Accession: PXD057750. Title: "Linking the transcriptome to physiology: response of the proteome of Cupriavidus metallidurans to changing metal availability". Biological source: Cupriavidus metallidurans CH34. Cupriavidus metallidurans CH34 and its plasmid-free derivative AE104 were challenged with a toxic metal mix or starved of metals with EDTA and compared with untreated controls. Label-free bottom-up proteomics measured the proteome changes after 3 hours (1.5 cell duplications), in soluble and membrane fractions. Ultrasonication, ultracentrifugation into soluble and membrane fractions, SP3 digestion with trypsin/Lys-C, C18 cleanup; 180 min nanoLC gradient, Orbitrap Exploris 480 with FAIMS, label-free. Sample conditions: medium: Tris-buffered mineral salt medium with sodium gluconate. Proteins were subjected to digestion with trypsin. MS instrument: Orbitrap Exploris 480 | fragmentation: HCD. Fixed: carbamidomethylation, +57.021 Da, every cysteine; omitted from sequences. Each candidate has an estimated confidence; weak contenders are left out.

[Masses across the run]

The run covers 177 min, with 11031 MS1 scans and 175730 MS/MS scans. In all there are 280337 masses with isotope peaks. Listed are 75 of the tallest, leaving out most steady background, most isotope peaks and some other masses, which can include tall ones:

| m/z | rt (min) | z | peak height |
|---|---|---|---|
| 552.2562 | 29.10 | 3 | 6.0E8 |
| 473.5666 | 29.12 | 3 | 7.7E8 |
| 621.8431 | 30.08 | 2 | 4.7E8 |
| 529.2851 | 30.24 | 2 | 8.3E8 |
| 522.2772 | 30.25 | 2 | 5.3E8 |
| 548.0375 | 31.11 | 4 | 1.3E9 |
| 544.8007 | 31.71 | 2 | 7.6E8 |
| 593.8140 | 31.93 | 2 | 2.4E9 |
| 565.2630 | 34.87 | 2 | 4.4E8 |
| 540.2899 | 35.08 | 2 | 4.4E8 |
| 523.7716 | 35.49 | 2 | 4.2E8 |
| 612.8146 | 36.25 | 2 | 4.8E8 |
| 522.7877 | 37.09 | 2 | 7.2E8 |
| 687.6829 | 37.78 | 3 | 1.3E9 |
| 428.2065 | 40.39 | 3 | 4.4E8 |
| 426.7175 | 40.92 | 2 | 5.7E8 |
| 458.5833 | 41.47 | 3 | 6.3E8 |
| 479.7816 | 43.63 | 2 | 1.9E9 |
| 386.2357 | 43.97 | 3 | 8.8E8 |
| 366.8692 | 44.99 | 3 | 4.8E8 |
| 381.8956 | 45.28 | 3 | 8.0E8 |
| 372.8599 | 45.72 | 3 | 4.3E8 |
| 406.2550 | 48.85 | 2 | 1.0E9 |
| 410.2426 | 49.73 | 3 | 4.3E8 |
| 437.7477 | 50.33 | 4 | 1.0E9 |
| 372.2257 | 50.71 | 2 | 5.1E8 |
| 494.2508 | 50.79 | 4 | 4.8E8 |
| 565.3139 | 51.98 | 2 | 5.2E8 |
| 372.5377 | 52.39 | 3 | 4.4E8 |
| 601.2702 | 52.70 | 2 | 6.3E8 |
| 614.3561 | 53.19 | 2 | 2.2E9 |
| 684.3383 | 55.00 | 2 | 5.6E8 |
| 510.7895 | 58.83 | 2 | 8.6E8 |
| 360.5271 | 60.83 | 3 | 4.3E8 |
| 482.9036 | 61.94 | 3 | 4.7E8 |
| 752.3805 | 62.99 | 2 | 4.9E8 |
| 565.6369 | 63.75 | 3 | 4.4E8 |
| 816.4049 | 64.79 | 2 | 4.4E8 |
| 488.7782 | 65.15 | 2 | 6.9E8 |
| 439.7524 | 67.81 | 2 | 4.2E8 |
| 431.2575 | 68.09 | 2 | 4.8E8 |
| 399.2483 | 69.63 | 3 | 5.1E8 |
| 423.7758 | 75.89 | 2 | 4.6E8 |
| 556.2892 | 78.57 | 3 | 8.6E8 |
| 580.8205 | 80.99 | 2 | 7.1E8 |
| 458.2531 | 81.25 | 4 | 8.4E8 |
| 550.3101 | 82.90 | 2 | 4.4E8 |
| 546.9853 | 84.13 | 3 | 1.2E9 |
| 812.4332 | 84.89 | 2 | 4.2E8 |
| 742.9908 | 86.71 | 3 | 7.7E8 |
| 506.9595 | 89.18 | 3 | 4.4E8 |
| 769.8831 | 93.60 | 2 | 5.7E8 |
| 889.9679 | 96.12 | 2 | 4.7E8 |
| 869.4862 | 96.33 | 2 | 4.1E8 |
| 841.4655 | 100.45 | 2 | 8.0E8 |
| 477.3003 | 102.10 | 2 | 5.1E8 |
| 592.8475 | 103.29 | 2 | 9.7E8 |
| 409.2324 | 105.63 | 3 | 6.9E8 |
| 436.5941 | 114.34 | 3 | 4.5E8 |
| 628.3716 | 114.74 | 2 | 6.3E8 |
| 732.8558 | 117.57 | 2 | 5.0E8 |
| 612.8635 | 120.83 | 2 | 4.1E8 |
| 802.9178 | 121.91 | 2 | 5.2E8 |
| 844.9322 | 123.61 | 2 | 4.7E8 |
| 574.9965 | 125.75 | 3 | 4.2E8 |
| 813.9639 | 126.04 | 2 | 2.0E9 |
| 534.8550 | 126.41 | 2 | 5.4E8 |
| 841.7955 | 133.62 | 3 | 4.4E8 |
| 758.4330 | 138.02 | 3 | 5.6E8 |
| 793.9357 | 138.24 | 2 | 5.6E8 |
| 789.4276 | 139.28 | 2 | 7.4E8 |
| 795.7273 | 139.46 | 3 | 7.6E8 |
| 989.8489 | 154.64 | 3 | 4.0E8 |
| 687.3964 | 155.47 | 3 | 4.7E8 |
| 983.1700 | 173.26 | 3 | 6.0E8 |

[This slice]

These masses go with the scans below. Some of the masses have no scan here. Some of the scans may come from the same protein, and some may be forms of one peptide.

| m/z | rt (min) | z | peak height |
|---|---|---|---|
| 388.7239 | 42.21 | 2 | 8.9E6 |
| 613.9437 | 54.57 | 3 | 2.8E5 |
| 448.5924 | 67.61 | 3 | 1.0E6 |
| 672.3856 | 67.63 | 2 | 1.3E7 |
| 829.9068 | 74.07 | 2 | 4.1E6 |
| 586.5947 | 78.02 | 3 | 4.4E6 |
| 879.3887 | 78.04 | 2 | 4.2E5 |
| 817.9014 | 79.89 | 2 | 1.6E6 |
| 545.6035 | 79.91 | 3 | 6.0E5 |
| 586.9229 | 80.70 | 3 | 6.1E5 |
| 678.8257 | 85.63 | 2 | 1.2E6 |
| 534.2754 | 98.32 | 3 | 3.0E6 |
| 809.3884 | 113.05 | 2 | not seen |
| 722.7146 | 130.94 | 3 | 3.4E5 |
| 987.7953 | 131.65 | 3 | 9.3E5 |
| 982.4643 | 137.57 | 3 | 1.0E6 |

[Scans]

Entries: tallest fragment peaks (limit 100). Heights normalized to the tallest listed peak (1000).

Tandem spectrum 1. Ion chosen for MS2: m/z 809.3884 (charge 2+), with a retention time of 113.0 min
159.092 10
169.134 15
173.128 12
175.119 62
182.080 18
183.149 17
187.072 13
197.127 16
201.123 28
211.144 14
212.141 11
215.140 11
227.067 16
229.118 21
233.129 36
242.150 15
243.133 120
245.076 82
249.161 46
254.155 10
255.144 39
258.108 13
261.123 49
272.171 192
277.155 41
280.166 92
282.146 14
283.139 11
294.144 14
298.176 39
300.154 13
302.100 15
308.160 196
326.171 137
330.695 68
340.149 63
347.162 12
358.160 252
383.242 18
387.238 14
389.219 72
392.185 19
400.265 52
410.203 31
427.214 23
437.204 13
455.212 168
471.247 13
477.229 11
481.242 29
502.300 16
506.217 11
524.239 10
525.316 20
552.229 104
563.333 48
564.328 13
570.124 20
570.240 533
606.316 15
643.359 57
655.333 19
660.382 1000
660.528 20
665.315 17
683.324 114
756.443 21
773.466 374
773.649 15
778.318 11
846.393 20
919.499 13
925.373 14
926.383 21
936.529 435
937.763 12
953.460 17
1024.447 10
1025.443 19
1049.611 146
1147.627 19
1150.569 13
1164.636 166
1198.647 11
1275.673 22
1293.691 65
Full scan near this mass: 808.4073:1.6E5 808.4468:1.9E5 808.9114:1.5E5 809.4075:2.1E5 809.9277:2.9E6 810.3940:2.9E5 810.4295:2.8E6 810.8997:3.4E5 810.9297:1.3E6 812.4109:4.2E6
Peak assignments:
  175.119 y1 +R
  477.229 y4 +CAA
  778.318 y7 +GED
  925.373 y8 +F
  1024.447 y9 +V
  282.146 b3 +(pyro)-QAV
  410.203 b4 +Q
  481.242 b5 +A
Possible peptides:
#1 (pyro)-QAVQALVFGEDCAAR (good, 90%)
Protein: Tyrosine aminotransferase, tyrosine-repressible, PLP-dependent (tyrB, Q1LDI7)

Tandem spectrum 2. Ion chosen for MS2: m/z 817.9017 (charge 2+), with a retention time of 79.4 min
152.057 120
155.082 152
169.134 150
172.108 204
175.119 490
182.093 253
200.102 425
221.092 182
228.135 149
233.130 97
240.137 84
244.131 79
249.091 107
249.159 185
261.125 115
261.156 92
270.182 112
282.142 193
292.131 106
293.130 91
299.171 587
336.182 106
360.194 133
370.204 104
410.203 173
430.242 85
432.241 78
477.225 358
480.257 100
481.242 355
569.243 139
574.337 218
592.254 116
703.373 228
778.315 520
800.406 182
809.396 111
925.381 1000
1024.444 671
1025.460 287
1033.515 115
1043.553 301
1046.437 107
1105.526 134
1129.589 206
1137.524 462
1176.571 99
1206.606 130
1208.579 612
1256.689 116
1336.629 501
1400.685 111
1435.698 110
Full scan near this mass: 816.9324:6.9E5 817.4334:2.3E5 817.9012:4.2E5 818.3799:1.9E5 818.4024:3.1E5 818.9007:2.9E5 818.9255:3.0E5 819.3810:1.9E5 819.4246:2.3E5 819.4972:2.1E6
Against scan 1, the neutral mass is about 17.03 Da heavier. The peaks in common include scan 1's y1, y4, y7, y8 and y9. Moved by the same mass: that scan's b3 to 299.171.
Peak assignments:
  175.119 y1 +R
  477.225 y4 +CAA
  592.254 y5 +D
  778.315 y7 +GE
  925.381 y8 +F
  1024.444 y9 +V
  1137.524 y10 +L
  1208.579 y11 +A
  1336.629 y12 +Q
  1435.698 y13 +V
  200.102 b2 +QA
  299.171 b3 +V
  1043.553 b10
  182.093 b2-H2O
  282.142 b3-NH3
  410.203 b4-NH3
  480.257 b5-H2O
  481.242 b5-NH3
  172.108 a2
  809.396 parent-NH3++
  228.135 VQ internal
Possible peptides:
#1 QAVQALVFGEDCAAR (firm, 99%)
Protein: Tyrosine aminotransferase, tyrosine-repressible, PLP-dependent (tyrB, Q1LDI7)

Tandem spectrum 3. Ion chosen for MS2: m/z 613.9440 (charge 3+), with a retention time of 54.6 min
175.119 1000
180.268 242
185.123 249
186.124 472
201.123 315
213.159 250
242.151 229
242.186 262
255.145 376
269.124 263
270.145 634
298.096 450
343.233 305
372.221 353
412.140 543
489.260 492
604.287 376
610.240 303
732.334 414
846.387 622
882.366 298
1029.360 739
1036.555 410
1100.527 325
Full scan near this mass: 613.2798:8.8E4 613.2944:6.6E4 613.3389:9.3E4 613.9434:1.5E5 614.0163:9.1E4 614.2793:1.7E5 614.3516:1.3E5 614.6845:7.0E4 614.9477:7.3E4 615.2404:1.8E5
Peak assignments:
  175.119 y1 +R
  489.260 y3 +QW
  604.287 y4 +D
  732.334 y5 +Q
  846.387 y6 +N
  298.096 b2 +CH
  412.140 b3 +N
  610.240 b5 +PT
Possible peptides:
#1 CHNPTGVDLNQDQWR (firm, 99%)
Protein: Tyrosine aminotransferase, tyrosine-repressible, PLP-dependent (tyrB, Q1LDI7)

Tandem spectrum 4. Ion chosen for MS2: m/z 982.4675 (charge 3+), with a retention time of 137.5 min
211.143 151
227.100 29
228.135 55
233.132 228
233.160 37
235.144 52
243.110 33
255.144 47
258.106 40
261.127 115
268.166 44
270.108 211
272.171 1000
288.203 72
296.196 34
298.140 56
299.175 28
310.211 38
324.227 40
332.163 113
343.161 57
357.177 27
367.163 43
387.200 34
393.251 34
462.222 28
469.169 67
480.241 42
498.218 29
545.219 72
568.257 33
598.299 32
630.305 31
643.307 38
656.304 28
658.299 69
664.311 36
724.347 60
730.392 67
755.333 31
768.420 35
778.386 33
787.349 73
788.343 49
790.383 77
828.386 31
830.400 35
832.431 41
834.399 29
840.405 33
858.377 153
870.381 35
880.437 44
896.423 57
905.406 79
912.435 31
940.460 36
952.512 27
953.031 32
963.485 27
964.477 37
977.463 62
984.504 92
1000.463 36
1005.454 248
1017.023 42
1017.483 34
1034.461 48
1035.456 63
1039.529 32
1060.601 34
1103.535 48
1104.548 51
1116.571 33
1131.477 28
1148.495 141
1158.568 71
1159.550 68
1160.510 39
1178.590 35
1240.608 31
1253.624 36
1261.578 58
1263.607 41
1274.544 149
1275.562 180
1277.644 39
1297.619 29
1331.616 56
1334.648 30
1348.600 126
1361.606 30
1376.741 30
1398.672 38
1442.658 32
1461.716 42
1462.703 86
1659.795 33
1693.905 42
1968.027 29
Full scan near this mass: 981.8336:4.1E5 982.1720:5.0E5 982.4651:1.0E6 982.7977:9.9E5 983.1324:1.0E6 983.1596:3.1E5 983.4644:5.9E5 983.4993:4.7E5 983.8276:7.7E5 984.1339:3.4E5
Peak assignments:
  272.171 y2 +PR
  387.200 y3 +D
  643.307 y5 +QQ
  790.383 y6 +F
  905.406 y7 +D
  1034.461 y8 +E
  1148.495 y9 +N
  1261.578 y10 +L
  1348.600 y11 +S
  1461.716 y12 +L
  545.219 b4
  658.299 b5 +I
  787.349 b6 +E
  858.377 b7 +A
  1005.454 b8 +F
  1274.544 b11 +PGD
  255.144 y2-NH3
  1131.477 y9-NH3
  1398.672 y24-H2O++
  630.305 a5
  270.108 PGD internal
  324.227 PIL internal
  357.177 LNE internal
  367.163 PGDP internal
  480.241 PGDPI internal
Possible peptides:
#1 MFEHIEAFPGDPILSLNEDFQQDPR (firm, 99%)
Protein: Tyrosine aminotransferase, tyrosine-repressible, PLP-dependent (tyrB, Q1LDI7)

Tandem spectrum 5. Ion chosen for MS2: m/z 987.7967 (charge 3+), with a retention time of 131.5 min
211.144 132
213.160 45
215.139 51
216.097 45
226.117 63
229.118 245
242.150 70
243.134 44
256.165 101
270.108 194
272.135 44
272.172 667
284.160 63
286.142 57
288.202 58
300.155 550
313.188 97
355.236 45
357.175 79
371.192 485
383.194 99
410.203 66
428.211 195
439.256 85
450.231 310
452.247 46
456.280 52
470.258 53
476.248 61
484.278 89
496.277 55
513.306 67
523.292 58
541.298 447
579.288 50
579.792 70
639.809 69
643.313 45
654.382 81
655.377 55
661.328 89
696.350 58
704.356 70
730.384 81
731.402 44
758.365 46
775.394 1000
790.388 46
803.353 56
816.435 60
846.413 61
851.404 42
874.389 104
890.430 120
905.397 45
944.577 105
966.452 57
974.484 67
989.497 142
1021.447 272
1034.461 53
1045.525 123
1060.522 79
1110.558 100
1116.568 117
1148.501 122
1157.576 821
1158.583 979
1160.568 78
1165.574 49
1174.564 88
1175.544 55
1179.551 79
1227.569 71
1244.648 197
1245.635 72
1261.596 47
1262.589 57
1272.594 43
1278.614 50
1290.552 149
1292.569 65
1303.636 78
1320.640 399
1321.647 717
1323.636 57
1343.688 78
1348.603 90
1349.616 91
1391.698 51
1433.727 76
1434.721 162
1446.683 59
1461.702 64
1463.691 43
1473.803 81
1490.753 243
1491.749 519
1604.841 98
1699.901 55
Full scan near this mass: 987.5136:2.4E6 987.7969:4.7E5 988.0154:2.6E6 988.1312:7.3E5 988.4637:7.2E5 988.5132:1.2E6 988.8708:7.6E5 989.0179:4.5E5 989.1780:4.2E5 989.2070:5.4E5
Relative to scan 4, the neutral mass is about 15.99 Da heavier. Shared peaks include scan 4's y5, y6, y7, y8, y9, y10, y11 and y12. Moved by the same mass: scan 4's b6 to 803.353, b8 to 1021.447, b11 to 1290.552.
Peak assignments:
  272.172 y2 +PR
  643.313 y5 +QQD
  790.388 y6 +F
  905.397 y7 +D
  1034.461 y8 +E
  1148.501 y9 +N
  1261.596 y10 +L
  1348.603 y11 +S
  1461.702 y12 +L
  803.353 b6
  874.389 b7 +A
  1021.447 b8 +F
  1290.552 b11 +PGD
  1262.589 y10 isotope
  1349.616 y11 isotope
Possible peptides:
#1 M(ox)FEHIEAFPGDPILSLNEDFQQDPR (good, 90%)
Protein: Tyrosine aminotransferase, tyrosine-repressible, PLP-dependent (tyrB, Q1LDI7)
Probably mixed in: DIAALGIYPAVDPLDSTSR (2+, m/z 987.51): b2 229.118, b3 300.155, b4 371.192, y4 450.231, b5 484.278, b6 541.298, b7 654.382, y7 775.394, y8 890.430, y9 989.497, y11 1157.576, y12 1320.640, y13 1433.727, y14 1490.753

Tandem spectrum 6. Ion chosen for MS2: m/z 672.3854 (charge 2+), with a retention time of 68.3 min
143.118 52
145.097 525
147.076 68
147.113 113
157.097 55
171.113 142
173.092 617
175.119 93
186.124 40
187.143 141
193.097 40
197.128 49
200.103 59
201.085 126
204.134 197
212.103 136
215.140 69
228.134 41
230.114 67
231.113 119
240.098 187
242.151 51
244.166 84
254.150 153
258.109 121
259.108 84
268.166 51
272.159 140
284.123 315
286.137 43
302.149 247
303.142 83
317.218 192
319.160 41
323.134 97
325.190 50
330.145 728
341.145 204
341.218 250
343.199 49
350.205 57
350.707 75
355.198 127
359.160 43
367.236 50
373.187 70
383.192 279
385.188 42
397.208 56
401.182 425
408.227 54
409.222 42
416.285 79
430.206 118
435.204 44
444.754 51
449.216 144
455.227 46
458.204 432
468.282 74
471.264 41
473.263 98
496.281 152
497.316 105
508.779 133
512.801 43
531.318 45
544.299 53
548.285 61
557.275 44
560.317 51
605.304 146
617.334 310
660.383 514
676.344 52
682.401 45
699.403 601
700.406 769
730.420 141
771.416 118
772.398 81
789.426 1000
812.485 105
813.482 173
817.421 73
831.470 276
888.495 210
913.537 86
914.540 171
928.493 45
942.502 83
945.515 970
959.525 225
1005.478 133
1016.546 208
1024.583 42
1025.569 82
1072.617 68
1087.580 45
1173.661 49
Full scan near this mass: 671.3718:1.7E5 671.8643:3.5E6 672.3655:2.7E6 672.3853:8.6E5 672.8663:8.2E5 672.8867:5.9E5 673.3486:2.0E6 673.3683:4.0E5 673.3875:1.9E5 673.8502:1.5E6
Peak assignments:
  175.119 y1 +R
  560.317 y6
  617.334 y7 +G
  730.420 y8 +L
  831.470 y9 +T
  959.525 y10 +Q
  1072.617 y11 +L
  1173.661 y12 +T
  171.113 b2 +VA
  272.159 b3 +T
  928.493 b10
  942.502 y10-NH3
  471.264 y10-H2O++
  254.150 b3-H2O
  367.236 b4-H2O
  496.281 b5-NH3
  143.118 a2
  244.166 a3
Possible peptides:
#1 VATLQTLGGSGALR (good, 90%)
Protein: Tyrosine aminotransferase, tyrosine-repressible, PLP-dependent (tyrB, Q1LDI7)
Probably mixed in: TAEQTLPADVLGK (2+, m/z 671.86): y1 147.113, b2 173.092, y2 204.134, y3 317.218, y4 416.285, y7 699.403, y8 812.485, y9 913.537

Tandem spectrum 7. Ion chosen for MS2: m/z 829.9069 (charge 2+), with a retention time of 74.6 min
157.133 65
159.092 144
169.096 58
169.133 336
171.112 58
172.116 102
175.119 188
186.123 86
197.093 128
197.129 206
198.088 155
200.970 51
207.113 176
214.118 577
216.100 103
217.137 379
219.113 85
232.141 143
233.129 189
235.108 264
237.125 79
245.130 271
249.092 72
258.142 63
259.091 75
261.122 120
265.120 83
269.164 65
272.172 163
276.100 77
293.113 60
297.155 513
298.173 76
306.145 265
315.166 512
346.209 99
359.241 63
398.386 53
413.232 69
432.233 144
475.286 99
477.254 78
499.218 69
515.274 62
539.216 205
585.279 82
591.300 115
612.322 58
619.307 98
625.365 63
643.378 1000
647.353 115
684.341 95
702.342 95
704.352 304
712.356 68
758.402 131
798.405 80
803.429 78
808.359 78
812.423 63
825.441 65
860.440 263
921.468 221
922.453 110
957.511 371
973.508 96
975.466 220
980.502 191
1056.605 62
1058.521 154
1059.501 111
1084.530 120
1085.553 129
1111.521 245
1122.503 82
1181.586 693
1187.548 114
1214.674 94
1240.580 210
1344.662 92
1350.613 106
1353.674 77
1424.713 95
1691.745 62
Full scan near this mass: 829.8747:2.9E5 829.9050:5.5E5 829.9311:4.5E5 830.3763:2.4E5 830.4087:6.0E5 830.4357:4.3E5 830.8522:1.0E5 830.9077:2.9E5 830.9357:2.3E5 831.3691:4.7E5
Peak assignments:
  475.286 y5
  643.378 y7 +PA
  758.402 y8 +D
  921.468 y9 +Y
  1084.530 y10 +Y
  1181.586 y11 +P
  591.300 y11++
  1344.662 y12 +Y
  214.118 b2 +VN
  315.166 b3 +T
  625.365 y7-H2O
  197.093 b2-NH3
  297.155 b3-H2O
  186.123 a2
  198.088 TGG-H2O internal
  216.100 TGG internal
  539.216 PYYD internal
Possible peptides:
#1 VNTYPYYDPATGGLK (firm, 99%)
Protein: Tyrosine aminotransferase, tyrosine-repressible, PLP-dependent (tyrB, Q1LDI7)

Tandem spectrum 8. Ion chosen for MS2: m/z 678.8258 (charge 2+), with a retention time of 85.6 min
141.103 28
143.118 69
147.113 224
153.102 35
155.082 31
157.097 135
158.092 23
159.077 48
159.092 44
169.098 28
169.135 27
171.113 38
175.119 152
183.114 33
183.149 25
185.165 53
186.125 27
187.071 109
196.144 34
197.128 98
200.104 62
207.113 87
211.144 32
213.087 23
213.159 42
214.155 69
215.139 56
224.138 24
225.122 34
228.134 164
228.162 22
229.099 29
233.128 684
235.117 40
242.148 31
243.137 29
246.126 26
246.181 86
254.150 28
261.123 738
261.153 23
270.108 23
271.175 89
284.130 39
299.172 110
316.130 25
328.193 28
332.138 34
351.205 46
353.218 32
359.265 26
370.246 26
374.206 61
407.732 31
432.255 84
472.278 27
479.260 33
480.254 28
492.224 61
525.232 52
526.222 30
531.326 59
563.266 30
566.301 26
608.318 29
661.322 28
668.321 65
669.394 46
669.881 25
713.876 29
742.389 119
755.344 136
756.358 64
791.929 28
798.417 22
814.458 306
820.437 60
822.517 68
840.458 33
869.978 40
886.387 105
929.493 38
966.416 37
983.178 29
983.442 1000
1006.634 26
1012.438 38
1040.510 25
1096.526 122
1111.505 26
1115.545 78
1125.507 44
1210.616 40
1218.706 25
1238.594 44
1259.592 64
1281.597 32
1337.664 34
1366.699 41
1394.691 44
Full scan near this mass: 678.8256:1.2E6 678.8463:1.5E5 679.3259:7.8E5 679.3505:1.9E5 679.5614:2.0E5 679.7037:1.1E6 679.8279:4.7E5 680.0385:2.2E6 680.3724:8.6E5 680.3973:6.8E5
Peak assignments:
  175.119 y1 +R
  480.254 y4 +AAY
  668.321 y6 +GM
  755.344 y7 +S
  886.387 y8 +M
  983.442 y9 +P
  492.224 y9++
  1096.526 y10 +L
  1259.592 y11 +Y
  261.123 b2 +PY
  374.206 b3 +L
  158.092 y1-NH3
  966.416 y9-NH3
  233.128 a2
  183.149 LP-CO internal
  211.144 LP internal
  229.099 PM internal
  316.130 PMS internal
Possible peptides:
#1 PYLPMSGMAAYR (firm, 99%)
Protein: Tyrosine aminotransferase, tyrosine-repressible, PLP-dependent (tyrB, Q1LDI7)

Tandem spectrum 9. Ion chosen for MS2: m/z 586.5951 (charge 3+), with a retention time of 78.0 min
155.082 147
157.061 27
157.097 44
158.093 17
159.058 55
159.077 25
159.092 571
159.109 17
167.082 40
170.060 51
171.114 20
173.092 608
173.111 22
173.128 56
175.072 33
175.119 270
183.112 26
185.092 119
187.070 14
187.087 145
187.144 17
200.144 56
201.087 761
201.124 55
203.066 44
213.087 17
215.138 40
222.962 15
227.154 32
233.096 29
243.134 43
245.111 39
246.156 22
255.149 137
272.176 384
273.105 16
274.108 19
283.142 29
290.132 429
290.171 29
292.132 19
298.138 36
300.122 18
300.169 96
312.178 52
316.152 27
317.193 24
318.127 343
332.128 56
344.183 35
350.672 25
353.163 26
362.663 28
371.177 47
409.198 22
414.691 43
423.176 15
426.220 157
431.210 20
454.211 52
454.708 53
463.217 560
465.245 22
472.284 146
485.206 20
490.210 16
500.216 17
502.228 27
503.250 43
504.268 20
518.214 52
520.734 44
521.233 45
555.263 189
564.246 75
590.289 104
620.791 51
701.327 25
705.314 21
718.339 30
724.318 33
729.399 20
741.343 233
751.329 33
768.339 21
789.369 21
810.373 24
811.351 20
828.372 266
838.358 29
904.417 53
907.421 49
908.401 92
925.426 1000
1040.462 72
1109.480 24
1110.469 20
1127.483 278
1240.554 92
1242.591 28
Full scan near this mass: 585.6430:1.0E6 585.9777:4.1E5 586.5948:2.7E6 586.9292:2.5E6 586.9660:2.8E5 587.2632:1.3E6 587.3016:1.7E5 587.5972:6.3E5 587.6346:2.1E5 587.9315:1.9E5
Peak assignments:
  175.119 y1 +R
  312.178 y2 +H
  426.220 y3 +N
  555.263 y4 +E
  741.343 y5 +W
  371.177 y5++
  828.372 y6 +S
  414.691 y6++
  925.426 y7 +P
  463.217 y7++
  1040.462 y8 +D
  520.734 y8++
  1127.483 y9 +S
  564.246 y9++
  620.791 y10++ +I
  201.087 b2 +AE
  332.128 b3 +M
  158.093 y1-NH3
  409.198 y3-NH3
  724.318 y5-NH3
  362.663 y5-NH3++
  811.351 y6-NH3
  907.421 y7-H2O
  908.401 y7-NH3
  454.211 y7-H2O++
  454.708 y7-NH3++
  1109.480 y9-H2O
  1110.469 y9-NH3
  705.314 y11-NH3++
  173.092 a2
  157.097 PS-CO internal
  167.082 PS-H2O internal
  173.128 IS-CO internal
  175.072 SD-CO internal
  183.112 IS-H2O internal
  185.092 PS internal
  201.124 IS internal
  203.066 SD internal
  213.087 DP internal
  272.176 WI-CO internal
  290.132 MW-CO internal
  298.138 ISD-H2O internal
  300.169 WI internal
  316.152 ISD internal
  318.127 MW internal
  431.210 MWI internal
  500.216 PSWE internal
  502.228 WISD internal
  159.092 imm(W)
  521.233 y8++ isotope
Possible peptides:
#1 AEMWISDPSWENHR (firm, 99%)
Protein: Tyrosine aminotransferase, tyrosine-repressible, PLP-dependent (tyrB, Q1LDI7)

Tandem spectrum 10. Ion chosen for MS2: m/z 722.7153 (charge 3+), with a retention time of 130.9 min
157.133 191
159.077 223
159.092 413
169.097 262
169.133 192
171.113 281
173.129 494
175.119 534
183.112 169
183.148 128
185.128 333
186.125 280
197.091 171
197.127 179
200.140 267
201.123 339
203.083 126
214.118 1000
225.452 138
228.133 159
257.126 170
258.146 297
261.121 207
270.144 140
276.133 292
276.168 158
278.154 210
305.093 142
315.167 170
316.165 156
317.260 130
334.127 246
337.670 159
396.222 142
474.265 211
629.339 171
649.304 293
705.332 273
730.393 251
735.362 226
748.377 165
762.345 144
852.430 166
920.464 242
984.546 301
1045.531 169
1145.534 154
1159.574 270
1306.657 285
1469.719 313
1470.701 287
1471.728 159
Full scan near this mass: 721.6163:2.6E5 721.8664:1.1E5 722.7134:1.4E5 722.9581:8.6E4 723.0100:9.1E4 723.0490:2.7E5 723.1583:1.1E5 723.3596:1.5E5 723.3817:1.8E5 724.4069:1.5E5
Peak assignments:
  278.154 y2 +MK
  474.265 y4 +PV
  1159.574 y10
  1306.657 y11 +F
  1469.719 y12 +Y
  735.362 y12++
  920.464 y16++
  214.118 b2 +VN
  197.091 b2-NH3
  396.222 b4-H2O
  186.125 a2
  258.146 SIG internal
  315.167 NLS internal
Possible peptides:
#1 VNLSIGIYFDDEGRLPVMK (good, 90%)
Protein: Tyrosine aminotransferase, tyrosine-repressible, PLP-dependent (tyrB, Q1LDI7)

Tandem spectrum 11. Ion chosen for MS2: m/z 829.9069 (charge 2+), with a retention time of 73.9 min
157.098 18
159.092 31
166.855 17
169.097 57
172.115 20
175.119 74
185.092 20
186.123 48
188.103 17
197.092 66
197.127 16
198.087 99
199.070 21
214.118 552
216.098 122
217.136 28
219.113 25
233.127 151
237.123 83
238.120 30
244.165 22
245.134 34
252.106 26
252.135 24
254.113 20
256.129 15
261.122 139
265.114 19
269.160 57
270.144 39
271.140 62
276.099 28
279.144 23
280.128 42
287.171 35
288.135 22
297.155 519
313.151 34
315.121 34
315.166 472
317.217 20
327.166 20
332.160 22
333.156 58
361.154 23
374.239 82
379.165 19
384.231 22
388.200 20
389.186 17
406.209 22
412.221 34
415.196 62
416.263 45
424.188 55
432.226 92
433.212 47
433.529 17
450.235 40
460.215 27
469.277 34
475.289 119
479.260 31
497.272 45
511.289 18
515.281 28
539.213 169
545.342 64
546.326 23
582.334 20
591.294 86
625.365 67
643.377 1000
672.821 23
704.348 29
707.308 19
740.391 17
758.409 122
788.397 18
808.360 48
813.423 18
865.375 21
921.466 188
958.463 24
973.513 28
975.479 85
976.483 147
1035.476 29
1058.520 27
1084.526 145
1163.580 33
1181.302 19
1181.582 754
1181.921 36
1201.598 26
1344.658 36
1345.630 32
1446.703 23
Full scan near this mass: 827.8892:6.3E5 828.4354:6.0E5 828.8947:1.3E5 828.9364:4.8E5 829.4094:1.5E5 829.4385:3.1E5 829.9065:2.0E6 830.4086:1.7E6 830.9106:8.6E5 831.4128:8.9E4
Same precursor as scan 7. Shared peaks include that scan's b3, y5, y7, y8, y9, y10, y11 and y11++.
Peak assignments:
  317.217 y3 +GLK
  374.239 y4 +G
  475.289 y5 +T
  546.326 y6 +A
  643.377 y7 +P
  758.409 y8 +D
  921.466 y9 +Y
  1084.526 y10 +Y
  1181.582 y11 +P
  591.294 y11++
  672.821 y12++ +Y
  214.118 b2 +VN
  315.166 b3 +T
  625.365 y7-H2O
  740.391 y8-H2O
  1163.580 y11-H2O
  197.092 b2-NH3
  297.155 b3-H2O
  460.215 b4-H2O
  186.123 a2
  287.171 a3
  169.097 PA internal
  188.103 NT-CO internal
  198.087 NT-H2O internal
  216.098 NT internal
  233.127 YP-CO internal
  252.135 PAT-H2O internal
  261.122 YP internal
  270.144 PAT internal
  327.166 PATG internal
  424.188 YPY internal
  497.272 PATGGL internal
  539.213 PYYD internal
Possible peptides:
#1 VNTYPYYDPATGGLK (firm, 99%)
Protein: Tyrosine aminotransferase, tyrosine-repressible, PLP-dependent (tyrB, Q1LDI7)

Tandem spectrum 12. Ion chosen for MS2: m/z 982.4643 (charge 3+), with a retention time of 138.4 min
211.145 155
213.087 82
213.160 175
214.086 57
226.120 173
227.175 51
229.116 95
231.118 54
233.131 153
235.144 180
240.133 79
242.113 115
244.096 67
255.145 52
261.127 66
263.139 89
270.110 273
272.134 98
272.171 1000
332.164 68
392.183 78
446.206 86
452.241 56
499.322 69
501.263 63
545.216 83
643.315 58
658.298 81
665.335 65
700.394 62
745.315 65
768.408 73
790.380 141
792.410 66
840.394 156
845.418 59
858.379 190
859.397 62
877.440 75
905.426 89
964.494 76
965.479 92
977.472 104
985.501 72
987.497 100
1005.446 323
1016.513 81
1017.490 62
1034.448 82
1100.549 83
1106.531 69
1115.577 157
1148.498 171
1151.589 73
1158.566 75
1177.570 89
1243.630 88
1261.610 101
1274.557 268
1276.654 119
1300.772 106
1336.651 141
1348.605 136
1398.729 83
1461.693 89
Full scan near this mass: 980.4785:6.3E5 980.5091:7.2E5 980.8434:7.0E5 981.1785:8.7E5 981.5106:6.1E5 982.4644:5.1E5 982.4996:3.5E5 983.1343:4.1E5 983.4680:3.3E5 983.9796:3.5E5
The same precursor as scan 4. Shared peaks include that scan's y2, y5, y6, y7, y8, y9, y11 and y12.
Peak assignments:
  272.171 y2 +PR
  643.315 y5 +QQD
  790.380 y6 +F
  905.426 y7 +D
  1034.448 y8 +E
  1148.498 y9 +N
  1348.605 y11 +SL
  1461.693 y12 +L
  545.216 b4
  658.298 b5 +I
  858.379 b7 +EA
  1005.446 b8 +F
  1274.557 b11 +PGD
  255.145 y2-NH3
  270.110 PGD internal
Possible peptides:
#1 MFEHIEAFPGDPILSLNEDFQQDPR (firm, 99%)
Protein: Tyrosine aminotransferase, tyrosine-repressible, PLP-dependent (tyrB, Q1LDI7)

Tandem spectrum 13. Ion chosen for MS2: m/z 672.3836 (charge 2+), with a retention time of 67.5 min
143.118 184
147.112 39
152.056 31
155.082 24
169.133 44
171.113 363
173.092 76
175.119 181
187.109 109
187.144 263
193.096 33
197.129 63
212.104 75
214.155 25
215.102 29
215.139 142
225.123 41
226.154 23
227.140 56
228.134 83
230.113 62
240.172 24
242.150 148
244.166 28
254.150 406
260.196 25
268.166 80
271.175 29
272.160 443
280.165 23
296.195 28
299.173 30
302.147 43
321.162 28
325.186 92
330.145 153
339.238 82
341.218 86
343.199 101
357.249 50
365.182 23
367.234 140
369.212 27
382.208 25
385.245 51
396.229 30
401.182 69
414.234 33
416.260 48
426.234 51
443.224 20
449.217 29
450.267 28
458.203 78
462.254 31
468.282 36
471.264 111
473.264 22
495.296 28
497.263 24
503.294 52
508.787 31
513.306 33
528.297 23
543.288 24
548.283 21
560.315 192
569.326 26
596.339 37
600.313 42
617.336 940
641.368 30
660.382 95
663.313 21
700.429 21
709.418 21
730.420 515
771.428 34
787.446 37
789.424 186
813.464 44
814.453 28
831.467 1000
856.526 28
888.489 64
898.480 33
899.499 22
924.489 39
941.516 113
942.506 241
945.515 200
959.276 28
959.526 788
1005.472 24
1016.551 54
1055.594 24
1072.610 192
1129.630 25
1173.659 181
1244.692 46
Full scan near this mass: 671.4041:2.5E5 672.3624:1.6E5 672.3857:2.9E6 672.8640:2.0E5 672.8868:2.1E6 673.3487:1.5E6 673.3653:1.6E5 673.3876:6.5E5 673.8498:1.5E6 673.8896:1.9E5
Same precursor as scan 6. The peaks in common include that scan's y1, y6, y7, y8, y9, y10, y11 and y12.
Peak assignments:
  175.119 y1 +R
  416.260 y4 +GAL
  503.294 y5 +S
  560.315 y6 +G
  617.336 y7 +G
  730.420 y8 +L
  831.467 y9 +T
  959.526 y10 +Q
  1072.610 y11 +L
  1173.659 y12 +T
  1244.692 y13 +A
  171.113 b2 +VA
  272.160 b3 +T
  385.245 b4 +L
  513.306 b5 +Q
  271.175 y2-NH3
  543.288 y6-NH3
  600.313 y7-NH3
  813.464 y9-H2O
  941.516 y10-H2O
  942.506 y10-NH3
  471.264 y10-H2O++
  528.297 y11-NH3++
  254.150 b3-H2O
  367.234 b4-H2O
  495.296 b5-H2O
  596.339 b6-H2O
  709.418 b7-H2O
  143.118 a2
  244.166 a3
  357.249 a4
  155.082 AT-H2O internal
  173.092 AT internal
  187.144 TL-CO internal
  197.129 TL-H2O internal
  212.104 QT-H2O internal
  214.155 LQ-CO internal
  215.139 TL internal
  228.134 LGG internal
  230.113 QT internal
  242.150 LQ internal
  325.186 TLQ-H2O internal
  343.199 TLQ internal
  414.234 ATLQ internal
Possible peptides:
#1 VATLQTLGGSGALR (firm, 99%)
Protein: Tyrosine aminotransferase, tyrosine-repressible, PLP-dependent (tyrB, Q1LDI7)

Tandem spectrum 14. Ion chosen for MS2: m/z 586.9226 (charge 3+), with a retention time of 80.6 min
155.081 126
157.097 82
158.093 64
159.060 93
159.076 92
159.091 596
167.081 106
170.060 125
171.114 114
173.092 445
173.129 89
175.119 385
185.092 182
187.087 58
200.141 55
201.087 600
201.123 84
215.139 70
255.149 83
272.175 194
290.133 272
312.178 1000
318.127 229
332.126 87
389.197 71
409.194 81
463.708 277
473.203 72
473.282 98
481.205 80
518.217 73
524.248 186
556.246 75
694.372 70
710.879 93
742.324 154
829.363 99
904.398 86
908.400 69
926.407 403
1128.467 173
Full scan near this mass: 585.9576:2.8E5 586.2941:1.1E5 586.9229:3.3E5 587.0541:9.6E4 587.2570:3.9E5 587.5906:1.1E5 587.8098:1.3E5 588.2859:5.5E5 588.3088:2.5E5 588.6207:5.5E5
Against scan 9, the neutral mass is about 0.98 Da heavier. Recurring here: scan 9's b2, b3, y1 and y2. Shifted by that mass, divided by the ion's charge: scan 9's y4 to 556.246, y5 to 742.324, y6 to 829.363, y7 to 926.407, y7++ to 463.708.
Peak assignments:
  175.119 y1 +R
  312.178 y2 +H
  556.246 y4 +EN(deam)
  742.324 y5 +W
  829.363 y6 +S
  926.407 y7 +P
  463.708 y7++
  1128.467 y9 +SD
  201.087 b2 +AE
  332.126 b3 +M
  158.093 y1-NH3
  409.194 y3-H2O
  908.400 y7-H2O
  173.092 a2
  157.097 PS-CO internal
  167.081 PS-H2O internal
  173.129 IS-CO internal
  185.092 PS internal
  201.123 IS internal
  290.133 MW-CO internal
  318.127 MW internal
  159.091 imm(W)
Possible peptides:
#1 AEMWISDPSWEN(deam)HR (firm, 98%)
Protein: Tyrosine aminotransferase, tyrosine-repressible, PLP-dependent (tyrB, Q1LDI7)

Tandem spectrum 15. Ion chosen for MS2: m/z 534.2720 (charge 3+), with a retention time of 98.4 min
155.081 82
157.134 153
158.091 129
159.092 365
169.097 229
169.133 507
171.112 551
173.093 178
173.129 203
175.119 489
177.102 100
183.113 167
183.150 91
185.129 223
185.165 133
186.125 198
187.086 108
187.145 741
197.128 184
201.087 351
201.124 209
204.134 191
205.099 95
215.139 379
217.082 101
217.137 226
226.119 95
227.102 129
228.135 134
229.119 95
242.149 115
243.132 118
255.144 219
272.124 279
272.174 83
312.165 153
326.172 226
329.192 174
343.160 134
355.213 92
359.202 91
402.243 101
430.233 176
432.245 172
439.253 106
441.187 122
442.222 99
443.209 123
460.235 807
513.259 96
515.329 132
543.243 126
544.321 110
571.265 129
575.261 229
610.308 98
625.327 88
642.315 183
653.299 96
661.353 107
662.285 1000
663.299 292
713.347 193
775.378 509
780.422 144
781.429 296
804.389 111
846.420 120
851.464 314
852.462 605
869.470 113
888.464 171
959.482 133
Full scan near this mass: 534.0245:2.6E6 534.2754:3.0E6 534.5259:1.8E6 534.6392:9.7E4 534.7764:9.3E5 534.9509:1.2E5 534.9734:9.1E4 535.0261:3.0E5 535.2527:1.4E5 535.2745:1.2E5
Peak assignments:
  175.119 y1 +R
  272.174 y2 +P
  329.192 y3 +G
  460.235 y4 +M
  575.261 y5 +D
  662.285 y6 +S
  775.378 y7 +L
  888.464 y8 +L
  959.482 y9 +A
  171.112 b2 +AV
  242.149 b3 +A
  442.222 b5 +EA
  571.265 b6 +E
  642.315 b7 +A
  713.347 b8 +A
  158.091 y1-NH3
  255.144 y2-NH3
  312.165 y3-NH3
  443.209 y4-NH3
  272.124 AEA internal
  343.160 AEAA internal
Possible peptides:
#1 AVAEAEAALLSDMGPR (firm, 99%)
Protein: Tyrosine aminotransferase, tyrosine-repressible, PLP-dependent (tyrB, Q1LDI7)

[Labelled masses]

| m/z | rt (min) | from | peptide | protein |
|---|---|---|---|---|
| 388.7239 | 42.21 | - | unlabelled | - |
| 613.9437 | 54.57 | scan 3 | CHNPTGVDLNQDQWR | tyrB |
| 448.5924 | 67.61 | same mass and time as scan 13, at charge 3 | VATLQTLGGSGALR | tyrB |
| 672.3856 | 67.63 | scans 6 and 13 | VATLQTLGGSGALR | tyrB |
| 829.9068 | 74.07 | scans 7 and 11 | VNTYPYYDPATGGLK | tyrB |
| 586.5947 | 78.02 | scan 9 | AEMWISDPSWENHR | tyrB |
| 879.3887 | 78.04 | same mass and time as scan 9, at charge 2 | AEMWISDPSWENHR | tyrB |
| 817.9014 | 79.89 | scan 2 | QAVQALVFGEDCAAR | tyrB |
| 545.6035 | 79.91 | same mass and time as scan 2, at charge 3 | QAVQALVFGEDCAAR | tyrB |
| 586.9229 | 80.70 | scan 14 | AEMWISDPSWEN(deam)HR | tyrB |
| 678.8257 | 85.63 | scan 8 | PYLPMSGMAAYR | tyrB |
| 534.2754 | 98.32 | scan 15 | AVAEAEAALLSDMGPR | tyrB |
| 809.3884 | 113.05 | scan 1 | (pyro)-QAVQALVFGEDCAAR | tyrB |
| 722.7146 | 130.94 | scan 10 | VNLSIGIYFDDEGRLPVMK | tyrB |
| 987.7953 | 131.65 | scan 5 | M(ox)FEHIEAFPGDPILSLNEDFQQDPR | tyrB |
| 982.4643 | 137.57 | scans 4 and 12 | MFEHIEAFPGDPILSLNEDFQQDPR | tyrB |

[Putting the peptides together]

- Scans 1, 2, 3, 4, 5, 6, 7, 8, 9, 10, 11, 12, 13, 14 and 15: 9 peptides of Tyrosine aminotransferase, tyrosine-repressible, PLP-dependent (tyrB, Q1LDI7). These scans cover residues 1-25, 29-90, 95-108, 121-134, 144-158 and 181-195 of its 398 residues.